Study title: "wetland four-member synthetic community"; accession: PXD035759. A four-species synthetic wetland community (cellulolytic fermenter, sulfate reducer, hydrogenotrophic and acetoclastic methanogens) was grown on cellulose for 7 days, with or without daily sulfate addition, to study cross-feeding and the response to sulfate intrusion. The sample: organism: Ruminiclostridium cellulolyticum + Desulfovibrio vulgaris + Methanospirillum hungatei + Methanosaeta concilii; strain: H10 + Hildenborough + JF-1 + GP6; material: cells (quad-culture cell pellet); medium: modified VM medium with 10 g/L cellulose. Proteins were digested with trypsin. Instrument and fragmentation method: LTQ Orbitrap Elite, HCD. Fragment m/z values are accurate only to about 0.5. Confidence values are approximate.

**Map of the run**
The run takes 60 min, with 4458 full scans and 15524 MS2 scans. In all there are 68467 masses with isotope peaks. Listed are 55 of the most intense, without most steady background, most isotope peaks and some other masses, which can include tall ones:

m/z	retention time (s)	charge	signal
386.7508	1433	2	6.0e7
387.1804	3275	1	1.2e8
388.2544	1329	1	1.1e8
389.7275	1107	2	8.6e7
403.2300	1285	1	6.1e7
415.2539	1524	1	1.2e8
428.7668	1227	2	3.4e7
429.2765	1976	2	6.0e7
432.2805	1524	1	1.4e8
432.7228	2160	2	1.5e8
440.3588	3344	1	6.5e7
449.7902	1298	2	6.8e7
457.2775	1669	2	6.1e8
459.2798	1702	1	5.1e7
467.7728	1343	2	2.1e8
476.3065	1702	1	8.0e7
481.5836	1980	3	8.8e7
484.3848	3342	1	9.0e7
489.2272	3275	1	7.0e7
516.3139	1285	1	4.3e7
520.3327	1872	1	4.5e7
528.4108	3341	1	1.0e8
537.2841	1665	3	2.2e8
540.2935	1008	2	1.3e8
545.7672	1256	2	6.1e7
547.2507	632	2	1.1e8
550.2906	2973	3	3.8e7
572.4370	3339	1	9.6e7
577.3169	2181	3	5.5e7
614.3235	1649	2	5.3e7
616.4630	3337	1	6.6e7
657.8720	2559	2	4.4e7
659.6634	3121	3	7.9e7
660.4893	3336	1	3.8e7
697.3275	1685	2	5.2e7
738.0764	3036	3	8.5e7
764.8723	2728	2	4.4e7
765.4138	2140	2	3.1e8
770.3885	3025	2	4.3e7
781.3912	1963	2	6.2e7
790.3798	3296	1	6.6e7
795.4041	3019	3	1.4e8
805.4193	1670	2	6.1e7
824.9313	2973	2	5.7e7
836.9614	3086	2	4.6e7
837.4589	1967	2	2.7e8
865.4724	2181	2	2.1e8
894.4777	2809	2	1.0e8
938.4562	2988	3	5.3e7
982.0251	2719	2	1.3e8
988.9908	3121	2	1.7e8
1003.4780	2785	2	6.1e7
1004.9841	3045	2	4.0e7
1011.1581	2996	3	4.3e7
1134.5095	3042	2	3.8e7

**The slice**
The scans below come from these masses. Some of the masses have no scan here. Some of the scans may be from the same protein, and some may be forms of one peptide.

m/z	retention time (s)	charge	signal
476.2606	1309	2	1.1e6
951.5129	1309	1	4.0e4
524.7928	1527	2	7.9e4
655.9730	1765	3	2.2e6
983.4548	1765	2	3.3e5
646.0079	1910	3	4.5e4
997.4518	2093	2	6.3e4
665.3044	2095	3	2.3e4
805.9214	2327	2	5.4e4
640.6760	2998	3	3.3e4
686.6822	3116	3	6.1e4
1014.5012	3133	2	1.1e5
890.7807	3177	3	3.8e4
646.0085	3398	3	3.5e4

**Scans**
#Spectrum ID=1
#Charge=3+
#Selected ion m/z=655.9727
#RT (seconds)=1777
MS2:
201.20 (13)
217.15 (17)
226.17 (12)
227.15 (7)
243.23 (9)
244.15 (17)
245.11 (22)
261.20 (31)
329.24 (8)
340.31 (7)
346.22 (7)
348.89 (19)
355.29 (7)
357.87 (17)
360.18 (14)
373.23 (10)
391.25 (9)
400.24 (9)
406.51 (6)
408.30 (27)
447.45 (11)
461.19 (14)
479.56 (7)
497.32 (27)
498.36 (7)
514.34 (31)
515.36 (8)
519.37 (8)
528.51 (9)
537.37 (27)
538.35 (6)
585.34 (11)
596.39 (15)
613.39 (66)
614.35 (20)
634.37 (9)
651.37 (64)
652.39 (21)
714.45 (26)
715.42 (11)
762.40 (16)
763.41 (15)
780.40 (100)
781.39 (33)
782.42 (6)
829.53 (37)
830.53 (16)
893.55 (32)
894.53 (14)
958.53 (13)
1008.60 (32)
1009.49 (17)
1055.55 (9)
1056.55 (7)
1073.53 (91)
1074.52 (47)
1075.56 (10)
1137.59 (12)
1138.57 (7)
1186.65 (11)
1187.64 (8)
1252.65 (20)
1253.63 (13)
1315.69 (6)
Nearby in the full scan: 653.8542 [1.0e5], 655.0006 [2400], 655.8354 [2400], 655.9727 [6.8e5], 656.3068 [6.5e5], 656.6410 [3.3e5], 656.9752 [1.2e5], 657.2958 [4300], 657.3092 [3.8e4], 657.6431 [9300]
Proposed peptides: {"KAEANVTDEDLENEFNK": "99%"}
From: Trigger factor (tig, B8I8F4)
Interpreted peaks: 261.20 y(2), 408.30 y(3), 537.37 y(4), 651.37 y(5), 780.40 y(6), 893.55 y(7), 447.45 y(7)++, 1008.60 y(8), 1137.59 y(9), 1252.65 y(10), 329.24 b(3), 400.24 b(4), 514.34 b(5), 613.39 b(6), 714.45 b(7), 357.87 b(7)++, 829.53 b(8), 958.53 b(9), 1073.53 b(10), 1186.65 b(11), 1315.69 b(12), 243.23 y(2)-H2O, 244.15 y(2)-NH3, 519.37 y(4)-H2O, 634.37 y(5)-NH3, 762.40 y(6)-H2O, 497.32 b(5)-NH3, 596.39 b(6)-NH3, 406.51 b(8)-H2O++, 1055.55 b(10)-H2O, 528.51 b(10)-H2O++, 498.36 b(5)-NH3 13C, 515.36 b(5) 13C, 538.35 y(4) 13C, 614.35 b(6) 13C, 652.39 y(5) 13C, 781.39 y(6) 13C, 830.53 b(8) 13C, 894.53 y(7) 13C, 1009.49 y(8) 13C, 1074.52 b(10) 13C, 1138.57 y(9) 13C, 1187.64 b(11) 13C, 1253.63 y(10) 13C

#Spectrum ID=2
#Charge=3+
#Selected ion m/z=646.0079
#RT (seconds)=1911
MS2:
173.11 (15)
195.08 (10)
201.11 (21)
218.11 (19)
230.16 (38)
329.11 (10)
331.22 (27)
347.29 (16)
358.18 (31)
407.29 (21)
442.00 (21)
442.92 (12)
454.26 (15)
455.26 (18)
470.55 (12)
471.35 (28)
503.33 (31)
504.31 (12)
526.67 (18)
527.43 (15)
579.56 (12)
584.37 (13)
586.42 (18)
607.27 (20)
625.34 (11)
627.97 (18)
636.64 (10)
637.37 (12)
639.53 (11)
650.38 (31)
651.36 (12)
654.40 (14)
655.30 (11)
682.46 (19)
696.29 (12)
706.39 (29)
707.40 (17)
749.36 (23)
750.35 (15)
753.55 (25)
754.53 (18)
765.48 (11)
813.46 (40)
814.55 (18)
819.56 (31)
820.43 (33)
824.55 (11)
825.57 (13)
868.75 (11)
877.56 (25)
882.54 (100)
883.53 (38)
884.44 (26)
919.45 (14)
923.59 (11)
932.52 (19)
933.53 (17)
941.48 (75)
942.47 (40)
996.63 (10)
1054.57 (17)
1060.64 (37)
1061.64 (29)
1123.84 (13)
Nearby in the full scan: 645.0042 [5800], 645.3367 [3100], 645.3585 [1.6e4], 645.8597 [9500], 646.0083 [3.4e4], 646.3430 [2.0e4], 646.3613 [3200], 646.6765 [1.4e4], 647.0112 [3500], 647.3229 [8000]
Proposed peptides: {"VTVKPEVELGAYM[+15.9949]GVEAK": "99%"}
From: Trigger factor (tig, B8I8F4)
Interpreted peaks: 218.11 y(2), 347.29 y(3), 503.33 y(5), 650.38 y(6), 813.46 y(7), 407.29 y(7)++, 884.44 y(8), 941.48 y(9), 471.35 y(9)++, 1054.57 y(10), 706.39 y(13)++, 868.75 y(16)++, 201.11 b(2), 654.40 b(6), 753.55 b(7), 882.54 b(8), 442.00 b(8)++, 637.37 b(6)-NH3, 173.11 a(2), 504.31 y(5) 13C, 651.36 y(6) 13C, 814.55 y(7) 13C, 883.53 b(8) 13C, 942.47 y(9) 13C

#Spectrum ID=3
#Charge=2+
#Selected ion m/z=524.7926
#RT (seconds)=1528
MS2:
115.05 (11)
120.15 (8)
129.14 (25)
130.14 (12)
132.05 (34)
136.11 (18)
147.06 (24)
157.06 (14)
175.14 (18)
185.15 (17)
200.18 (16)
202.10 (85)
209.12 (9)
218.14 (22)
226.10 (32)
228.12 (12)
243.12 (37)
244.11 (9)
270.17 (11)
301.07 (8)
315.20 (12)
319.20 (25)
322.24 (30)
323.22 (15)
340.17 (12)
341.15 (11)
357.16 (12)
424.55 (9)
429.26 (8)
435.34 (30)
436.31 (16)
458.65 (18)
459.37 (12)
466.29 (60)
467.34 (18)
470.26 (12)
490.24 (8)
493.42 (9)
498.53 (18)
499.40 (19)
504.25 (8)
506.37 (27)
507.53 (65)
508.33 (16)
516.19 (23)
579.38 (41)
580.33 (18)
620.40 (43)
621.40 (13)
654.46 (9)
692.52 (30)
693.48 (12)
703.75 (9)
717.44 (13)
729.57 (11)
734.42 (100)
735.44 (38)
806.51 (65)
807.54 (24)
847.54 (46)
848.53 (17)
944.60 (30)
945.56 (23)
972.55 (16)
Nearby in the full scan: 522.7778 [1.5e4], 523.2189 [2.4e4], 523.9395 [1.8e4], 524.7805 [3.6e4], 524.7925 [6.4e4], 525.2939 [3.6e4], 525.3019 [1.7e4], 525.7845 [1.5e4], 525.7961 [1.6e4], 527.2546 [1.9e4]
Proposed peptides: {"NQNLIFTAK": "99%"}
From: Trigger factor (tig, B8I8F4)
Interpreted peaks: 147.06 y(1), 218.14 y(2), 319.20 y(3), 466.29 y(4), 579.38 y(5), 692.52 y(6), 806.51 y(7), 243.12 b(2), 357.16 b(3), 470.26 b(4), 129.14 y(1)-H2O, 200.18 y(2)-H2O, 226.10 b(2)-NH3, 340.17 b(3)-NH3, 120.15 imm F, 467.34 y(4) 13C, 580.33 y(5) 13C, 693.48 y(6) 13C, 807.54 y(7) 13C

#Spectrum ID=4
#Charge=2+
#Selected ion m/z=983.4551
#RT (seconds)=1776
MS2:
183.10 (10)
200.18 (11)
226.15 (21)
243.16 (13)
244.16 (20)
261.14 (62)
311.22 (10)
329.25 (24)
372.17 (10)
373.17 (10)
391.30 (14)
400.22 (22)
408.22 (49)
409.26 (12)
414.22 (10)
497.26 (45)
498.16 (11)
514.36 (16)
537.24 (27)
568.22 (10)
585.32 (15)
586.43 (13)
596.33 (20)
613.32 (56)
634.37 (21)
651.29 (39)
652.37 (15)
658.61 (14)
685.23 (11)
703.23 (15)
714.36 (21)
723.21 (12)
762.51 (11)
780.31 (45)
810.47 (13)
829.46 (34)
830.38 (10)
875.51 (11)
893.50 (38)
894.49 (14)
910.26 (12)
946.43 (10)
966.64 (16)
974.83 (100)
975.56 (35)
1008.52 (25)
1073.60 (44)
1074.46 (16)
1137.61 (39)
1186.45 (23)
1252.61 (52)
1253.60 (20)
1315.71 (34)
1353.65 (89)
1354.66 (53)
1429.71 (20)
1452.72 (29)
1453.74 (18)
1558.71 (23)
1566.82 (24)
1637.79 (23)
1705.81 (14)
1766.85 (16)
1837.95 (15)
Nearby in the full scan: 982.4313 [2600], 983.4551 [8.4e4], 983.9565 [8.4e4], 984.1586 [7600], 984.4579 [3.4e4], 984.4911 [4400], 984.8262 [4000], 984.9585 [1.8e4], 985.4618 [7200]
Same neutral mass as scan 1, in a different charge state and at about the same time. The peaks in common include scan 1's y(3), y(4), y(5), y(6), y(7), y(8), y(9) and y(10).
Proposed peptides: {"KAEANVTDEDLENEFNK": "99%"}
From: Trigger factor (tig, B8I8F4)
Interpreted peaks: 261.14 y(2), 408.22 y(3), 537.24 y(4), 651.29 y(5), 780.31 y(6), 893.50 y(7), 1008.52 y(8), 1137.61 y(9), 1252.61 y(10), 1353.65 y(11), 1452.72 y(12), 1566.82 y(13), 1637.79 y(14), 1766.85 y(15), 1837.95 y(16), 200.18 b(2), 329.25 b(3), 400.22 b(4), 514.36 b(5), 613.32 b(6), 714.36 b(7), 829.46 b(8), 1073.60 b(10), 1186.45 b(11), 1315.71 b(12), 658.61 b(12)++, 1429.71 b(13), 1558.71 b(14), 1705.81 b(15), 243.16 y(2)-H2O, 244.16 y(2)-NH3, 391.30 y(3)-NH3, 634.37 y(5)-NH3, 762.51 y(6)-H2O, 810.47 y(14)-H2O++, 183.10 b(2)-NH3, 311.22 b(3)-H2O, 497.26 b(5)-NH3, 596.33 b(6)-NH3, 372.17 a(4), 585.32 a(6), 974.83 p-H2O++, 409.26 y(3) 13C, 498.16 b(5)-NH3 13C, 652.37 y(5) 13C, 830.38 b(8) 13C, 894.49 y(7) 13C, 1074.46 b(10) 13C, 1253.60 y(10) 13C, 1354.66 y(11) 13C, 1453.74 y(12) 13C

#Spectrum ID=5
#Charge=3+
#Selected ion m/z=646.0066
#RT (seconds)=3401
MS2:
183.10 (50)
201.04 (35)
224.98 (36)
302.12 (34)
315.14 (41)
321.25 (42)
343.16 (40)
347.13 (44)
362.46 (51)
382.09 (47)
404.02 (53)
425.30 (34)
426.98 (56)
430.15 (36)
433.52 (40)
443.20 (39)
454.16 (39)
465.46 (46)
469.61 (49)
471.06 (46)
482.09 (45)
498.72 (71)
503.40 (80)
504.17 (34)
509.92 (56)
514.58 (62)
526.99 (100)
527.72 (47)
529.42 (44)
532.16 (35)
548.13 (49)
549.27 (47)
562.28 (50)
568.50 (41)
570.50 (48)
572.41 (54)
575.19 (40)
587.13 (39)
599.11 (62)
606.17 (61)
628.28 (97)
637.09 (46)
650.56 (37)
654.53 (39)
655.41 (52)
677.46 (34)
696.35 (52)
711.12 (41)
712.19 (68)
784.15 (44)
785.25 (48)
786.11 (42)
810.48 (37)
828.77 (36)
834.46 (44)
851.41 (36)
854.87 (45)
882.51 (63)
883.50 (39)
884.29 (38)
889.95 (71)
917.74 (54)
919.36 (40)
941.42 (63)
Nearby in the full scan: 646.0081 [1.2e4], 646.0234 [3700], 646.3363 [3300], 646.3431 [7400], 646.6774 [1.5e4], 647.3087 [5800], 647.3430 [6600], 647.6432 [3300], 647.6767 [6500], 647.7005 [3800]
The same precursor as scan 2, but 25 min later. The peaks in common include scan 2's b(2), b(6), b(8), y(3), y(5) and y(9).
Proposed peptides: {"VTVKPEVELGAYM[+15.9949]GVEAK": "95%"}
From: Trigger factor (tig, B8I8F4)
Interpreted peaks: 347.13 y(3), 503.40 y(5), 941.42 y(9), 527.72 y(10)++, 919.36 y(17)++, 201.04 b(2), 654.53 b(6), 882.51 b(8), 526.99 b(10)++, 562.28 b(11)++, 883.50 b(8) 13C

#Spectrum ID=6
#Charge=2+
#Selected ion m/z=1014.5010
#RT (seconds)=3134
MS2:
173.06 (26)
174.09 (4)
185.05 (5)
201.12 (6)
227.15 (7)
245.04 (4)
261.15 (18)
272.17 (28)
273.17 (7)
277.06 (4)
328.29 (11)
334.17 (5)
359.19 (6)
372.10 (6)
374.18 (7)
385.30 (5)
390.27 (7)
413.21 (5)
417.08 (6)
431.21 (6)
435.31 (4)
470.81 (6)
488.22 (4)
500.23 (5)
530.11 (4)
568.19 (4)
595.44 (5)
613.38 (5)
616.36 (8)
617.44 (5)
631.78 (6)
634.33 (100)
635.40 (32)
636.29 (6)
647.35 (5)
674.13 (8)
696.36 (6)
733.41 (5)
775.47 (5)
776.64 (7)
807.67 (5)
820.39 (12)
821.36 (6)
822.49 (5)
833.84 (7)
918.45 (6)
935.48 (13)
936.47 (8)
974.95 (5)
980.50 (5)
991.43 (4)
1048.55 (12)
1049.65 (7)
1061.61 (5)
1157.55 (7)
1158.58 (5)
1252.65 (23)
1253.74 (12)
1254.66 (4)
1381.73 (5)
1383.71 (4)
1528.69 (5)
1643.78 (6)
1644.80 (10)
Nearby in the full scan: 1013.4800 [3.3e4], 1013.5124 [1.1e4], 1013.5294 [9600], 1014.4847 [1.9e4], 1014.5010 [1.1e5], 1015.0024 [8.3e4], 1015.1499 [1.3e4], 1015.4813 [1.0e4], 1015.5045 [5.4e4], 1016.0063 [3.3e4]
Proposed peptides: {"TAVIDFEGFIDSVPFEGGK": "99%"}
From: Trigger factor (tig, B8I8F4)
Interpreted peaks: 261.15 y(3), 390.27 y(4), 634.33 y(6), 733.41 y(7), 820.39 y(8), 935.48 y(9), 1048.55 y(10), 1252.65 y(12), 1381.73 y(13), 1528.69 y(14), 1643.78 y(15), 173.06 b(2), 272.17 b(3), 385.30 b(4), 500.23 b(5), 647.35 b(6), 980.50 b(9), 616.36 y(6)-H2O, 918.45 y(9)-NH3, 635.40 y(6) 13C, 821.36 y(8) 13C, 936.47 y(9) 13C, 1049.65 y(10) 13C, 1253.74 y(12) 13C

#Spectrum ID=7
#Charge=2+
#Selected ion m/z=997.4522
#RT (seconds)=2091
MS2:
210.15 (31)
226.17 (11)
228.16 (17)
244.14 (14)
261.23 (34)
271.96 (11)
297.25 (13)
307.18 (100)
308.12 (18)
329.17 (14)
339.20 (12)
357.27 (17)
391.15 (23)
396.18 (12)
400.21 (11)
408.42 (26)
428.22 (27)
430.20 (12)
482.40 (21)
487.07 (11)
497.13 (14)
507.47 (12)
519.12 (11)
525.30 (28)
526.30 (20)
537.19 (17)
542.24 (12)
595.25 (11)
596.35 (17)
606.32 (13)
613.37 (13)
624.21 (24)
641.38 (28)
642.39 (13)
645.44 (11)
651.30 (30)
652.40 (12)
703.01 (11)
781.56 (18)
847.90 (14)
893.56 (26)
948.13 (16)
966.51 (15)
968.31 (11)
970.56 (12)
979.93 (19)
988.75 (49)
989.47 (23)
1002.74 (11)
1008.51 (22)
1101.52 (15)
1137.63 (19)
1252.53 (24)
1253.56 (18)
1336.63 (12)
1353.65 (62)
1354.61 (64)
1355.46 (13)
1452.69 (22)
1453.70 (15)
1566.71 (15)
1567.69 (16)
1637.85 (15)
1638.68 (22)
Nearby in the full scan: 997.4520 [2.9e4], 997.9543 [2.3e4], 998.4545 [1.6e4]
Against scan 1, this peptide measures about 27.99 Da heavier. The peaks in common include scan 1's y(2), y(3), y(4), y(5), y(7), y(8), y(9) and y(10). Shifted by that mass: that scan's b(3) to 357.27, b(4) to 428.22, b(5) to 542.24, b(6) to 641.38, b(10) to 1101.52.
Proposed peptides: {"[+27.9949]-KAEANVTDEDLENEFNK": "85%"}
From: Trigger factor (tig, B8I8F4)
Interpreted peaks: 261.23 y(2), 408.42 y(3), 537.19 y(4), 651.30 y(5), 893.56 y(7), 1008.51 y(8), 1137.63 y(9), 1252.53 y(10), 1353.65 y(11), 1452.69 y(12), 1566.71 y(13), 1637.85 y(14), 228.16 b(2), 357.27 b(3), 428.22 b(4), 542.24 b(5), 641.38 b(6), 1101.52 b(10), 244.14 y(2)-NH3, 1336.63 y(11)-NH3, 210.15 b(2)-H2O, 339.20 b(3)-H2O, 525.30 b(5)-NH3, 329.17 a(3), 400.21 a(4), 613.37 a(6), 988.75 p-H2O++, 642.39 b(6) 13C, 652.40 y(5) 13C, 1253.56 y(10) 13C, 1354.61 y(11) 13C, 1453.70 y(12) 13C, 1567.69 y(13) 13C

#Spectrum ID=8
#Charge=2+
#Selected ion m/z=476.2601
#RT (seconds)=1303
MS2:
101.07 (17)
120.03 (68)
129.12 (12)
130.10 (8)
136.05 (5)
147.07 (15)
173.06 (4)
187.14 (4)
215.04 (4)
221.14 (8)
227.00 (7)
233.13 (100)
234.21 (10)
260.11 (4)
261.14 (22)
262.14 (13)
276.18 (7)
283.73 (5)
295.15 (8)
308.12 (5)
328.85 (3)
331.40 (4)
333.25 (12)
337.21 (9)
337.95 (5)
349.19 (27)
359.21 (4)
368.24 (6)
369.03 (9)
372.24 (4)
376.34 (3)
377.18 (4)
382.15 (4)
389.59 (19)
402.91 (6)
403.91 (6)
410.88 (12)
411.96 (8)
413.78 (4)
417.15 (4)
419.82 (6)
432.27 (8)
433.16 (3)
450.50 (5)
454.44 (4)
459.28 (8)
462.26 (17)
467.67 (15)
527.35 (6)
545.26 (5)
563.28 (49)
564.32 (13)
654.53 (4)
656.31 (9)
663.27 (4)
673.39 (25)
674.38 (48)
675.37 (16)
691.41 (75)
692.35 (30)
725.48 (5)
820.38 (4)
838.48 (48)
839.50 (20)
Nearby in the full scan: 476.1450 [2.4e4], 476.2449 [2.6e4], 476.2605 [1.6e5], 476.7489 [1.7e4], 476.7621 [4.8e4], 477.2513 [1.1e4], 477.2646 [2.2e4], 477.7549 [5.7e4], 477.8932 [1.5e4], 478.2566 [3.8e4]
Proposed peptides: {"LFQTLSDK": "99%"}
From: Transcriptional regulator, CdaR (Ccel_2908, B8I8A2)
Interpreted peaks: 147.07 y(1), 262.14 y(2), 349.19 y(3), 462.26 y(4), 563.28 y(5), 691.41 y(6), 838.48 y(7), 419.82 y(7)++, 261.14 b(2), 129.12 y(1)-H2O, 545.26 y(5)-H2O, 674.38 y(6)-NH3, 337.21 y(6)-H2O++, 820.38 y(7)-H2O, 410.88 y(7)-H2O++, 372.24 b(3)-NH3, 233.13 a(2), 673.39 b(6)-NH3 or y(6)-H2O, 120.03 imm F, 564.32 y(5) 13C, 675.37 y(6)-NH3 13C, 692.35 y(6) 13C, 839.50 y(7) 13C

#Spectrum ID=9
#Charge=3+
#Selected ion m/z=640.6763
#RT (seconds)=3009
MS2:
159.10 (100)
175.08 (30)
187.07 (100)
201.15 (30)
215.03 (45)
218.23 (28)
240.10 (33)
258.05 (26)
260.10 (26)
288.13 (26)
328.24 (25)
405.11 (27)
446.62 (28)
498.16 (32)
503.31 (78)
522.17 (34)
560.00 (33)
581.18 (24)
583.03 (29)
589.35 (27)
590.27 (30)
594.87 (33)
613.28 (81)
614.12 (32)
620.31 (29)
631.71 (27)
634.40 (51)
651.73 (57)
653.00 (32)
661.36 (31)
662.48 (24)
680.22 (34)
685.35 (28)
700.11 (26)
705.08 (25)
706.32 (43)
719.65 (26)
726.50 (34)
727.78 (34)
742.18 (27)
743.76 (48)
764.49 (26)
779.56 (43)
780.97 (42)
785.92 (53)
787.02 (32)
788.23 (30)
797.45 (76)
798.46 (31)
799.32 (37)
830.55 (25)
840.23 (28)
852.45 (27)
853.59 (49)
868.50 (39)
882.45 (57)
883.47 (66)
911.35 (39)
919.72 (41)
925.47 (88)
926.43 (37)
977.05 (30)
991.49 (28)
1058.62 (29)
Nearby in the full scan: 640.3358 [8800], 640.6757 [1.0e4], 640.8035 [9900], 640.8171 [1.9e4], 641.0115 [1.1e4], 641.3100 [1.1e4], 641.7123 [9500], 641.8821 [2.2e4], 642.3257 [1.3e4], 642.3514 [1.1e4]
Compared with scan 5, the neutral mass is about 15.99 Da lighter. Recurring here: scan 5's b(2), b(8) and y(5). Shifted by that mass, divided by the ion's charge: that scan's y(9) to 925.47, y(17)++ to 911.35.
Proposed peptides: {"VTVKPEVELGAYMGVEAK": "99%"}
From: Trigger factor (tig, B8I8F4)
Interpreted peaks: 218.23 y(2), 503.31 y(5), 634.40 y(6), 797.45 y(7), 868.50 y(8), 925.47 y(9), 911.35 y(17)++, 201.15 b(2), 882.45 b(8), 798.46 y(7) 13C, 926.43 y(9) 13C

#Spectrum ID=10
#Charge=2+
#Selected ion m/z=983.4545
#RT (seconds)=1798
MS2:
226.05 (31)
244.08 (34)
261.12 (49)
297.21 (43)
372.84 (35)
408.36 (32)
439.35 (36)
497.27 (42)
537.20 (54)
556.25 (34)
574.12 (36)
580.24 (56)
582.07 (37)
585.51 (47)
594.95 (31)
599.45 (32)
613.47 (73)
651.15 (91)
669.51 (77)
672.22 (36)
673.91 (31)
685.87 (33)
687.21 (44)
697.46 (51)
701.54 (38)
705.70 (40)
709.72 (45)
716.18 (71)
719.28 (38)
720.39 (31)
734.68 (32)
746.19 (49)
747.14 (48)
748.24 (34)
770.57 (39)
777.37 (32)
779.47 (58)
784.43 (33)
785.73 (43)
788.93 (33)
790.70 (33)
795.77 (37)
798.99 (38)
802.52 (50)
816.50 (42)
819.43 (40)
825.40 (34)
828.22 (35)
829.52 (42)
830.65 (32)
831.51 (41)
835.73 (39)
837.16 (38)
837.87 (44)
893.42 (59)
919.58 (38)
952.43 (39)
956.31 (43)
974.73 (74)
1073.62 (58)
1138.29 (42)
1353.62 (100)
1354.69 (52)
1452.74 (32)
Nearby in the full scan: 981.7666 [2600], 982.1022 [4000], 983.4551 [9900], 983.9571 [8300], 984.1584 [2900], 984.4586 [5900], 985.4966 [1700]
Same precursor as scan 4 and at about the same time. The peaks in common include scan 4's b(10), y(2), y(3), y(4), y(5), y(7), y(11) and y(12).
Proposed peptides: {"KAEANVTDEDLENEFNK": "99%"}
From: Trigger factor (tig, B8I8F4)
Interpreted peaks: 261.12 y(2), 408.36 y(3), 537.20 y(4), 651.15 y(5), 893.42 y(7), 1353.62 y(11), 1452.74 y(12), 819.43 y(14)++, 919.58 y(16)++, 613.47 b(6), 829.52 b(8), 1073.62 b(10), 497.27 b(5)-NH3, 974.73 p-H2O++, 1354.69 y(11) 13C

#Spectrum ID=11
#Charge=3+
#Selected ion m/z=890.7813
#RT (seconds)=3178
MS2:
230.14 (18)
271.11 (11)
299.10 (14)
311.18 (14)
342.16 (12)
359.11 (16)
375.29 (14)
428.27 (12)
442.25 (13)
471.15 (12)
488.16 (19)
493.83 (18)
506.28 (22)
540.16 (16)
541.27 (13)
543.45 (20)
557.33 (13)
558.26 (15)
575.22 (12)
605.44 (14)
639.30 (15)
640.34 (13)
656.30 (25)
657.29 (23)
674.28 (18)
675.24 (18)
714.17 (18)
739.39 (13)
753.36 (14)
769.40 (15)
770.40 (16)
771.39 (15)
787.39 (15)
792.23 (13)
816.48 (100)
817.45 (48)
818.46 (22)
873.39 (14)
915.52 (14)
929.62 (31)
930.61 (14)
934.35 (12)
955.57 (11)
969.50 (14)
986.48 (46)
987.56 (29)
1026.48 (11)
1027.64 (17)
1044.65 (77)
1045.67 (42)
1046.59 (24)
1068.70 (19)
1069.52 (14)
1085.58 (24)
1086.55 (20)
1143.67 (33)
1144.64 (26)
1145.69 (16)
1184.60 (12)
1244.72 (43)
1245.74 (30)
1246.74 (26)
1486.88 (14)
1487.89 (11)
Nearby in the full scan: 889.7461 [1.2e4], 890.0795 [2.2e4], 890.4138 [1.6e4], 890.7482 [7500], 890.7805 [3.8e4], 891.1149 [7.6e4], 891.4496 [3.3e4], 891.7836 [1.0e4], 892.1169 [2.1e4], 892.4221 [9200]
Proposed peptides: {"DNEESVIQAVVGNATVDIPNVMVEK": "99%"}
From: Trigger factor (tig, B8I8F4)
Interpreted peaks: 375.29 y(3), 506.28 y(4), 605.44 y(5), 816.48 y(7), 929.62 y(8), 1044.65 y(9), 1143.67 y(10), 1244.72 y(11), 1486.88 y(14), 230.14 b(2), 359.11 b(3), 488.16 b(4), 575.22 b(5), 674.28 b(6), 787.39 b(7), 915.52 b(8), 986.48 b(9), 1085.58 b(10), 1184.60 b(11), 714.17 b(14)++, 342.16 b(3)-NH3, 471.15 b(4)-NH3, 557.33 b(5)-H2O, 558.26 b(5)-NH3, 656.30 b(6)-H2O, 769.40 b(7)-H2O, 770.40 b(7)-NH3, 969.50 b(9)-NH3, 817.45 y(7) 13C, 930.61 y(8) 13C, 987.56 b(9) 13C, 1045.67 y(9) 13C, 1086.55 b(10) 13C, 1144.64 y(10) 13C, 1245.74 y(11) 13C, 1487.89 y(14) 13C

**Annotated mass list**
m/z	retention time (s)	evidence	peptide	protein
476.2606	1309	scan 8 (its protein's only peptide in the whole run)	LFQTLSDK	Transcriptional regulator, CdaR (B8I8A2) (rests on one peptide)
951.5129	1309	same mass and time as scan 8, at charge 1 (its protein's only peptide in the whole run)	LFQTLSDK	Transcriptional regulator, CdaR (B8I8A2) (rests on one peptide)
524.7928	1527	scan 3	NQNLIFTAK	tig
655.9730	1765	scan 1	KAEANVTDEDLENEFNK	tig
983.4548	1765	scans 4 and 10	KAEANVTDEDLENEFNK	tig
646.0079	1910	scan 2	VTVKPEVELGAYM[+15.9949]GVEAK	tig
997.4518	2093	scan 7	[+27.9949]-KAEANVTDEDLENEFNK	tig
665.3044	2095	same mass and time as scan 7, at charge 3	[+27.9949]-KAEANVTDEDLENEFNK	tig
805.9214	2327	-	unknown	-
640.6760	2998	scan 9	VTVKPEVELGAYMGVEAK	tig
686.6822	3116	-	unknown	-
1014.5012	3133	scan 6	TAVIDFEGFIDSVPFEGGK	tig
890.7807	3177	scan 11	DNEESVIQAVVGNATVDIPNVMVEK	tig
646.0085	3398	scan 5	VTVKPEVELGAYM[+15.9949]GVEAK	tig

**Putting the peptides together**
- Scans 1, 2, 3, 4, 5, 6, 7, 9, 10 and 11: 5 peptides of Trigger factor (tig, B8I8F4). These scans cover residues 101-144, 165-183 and 286-310 of its 428 residues.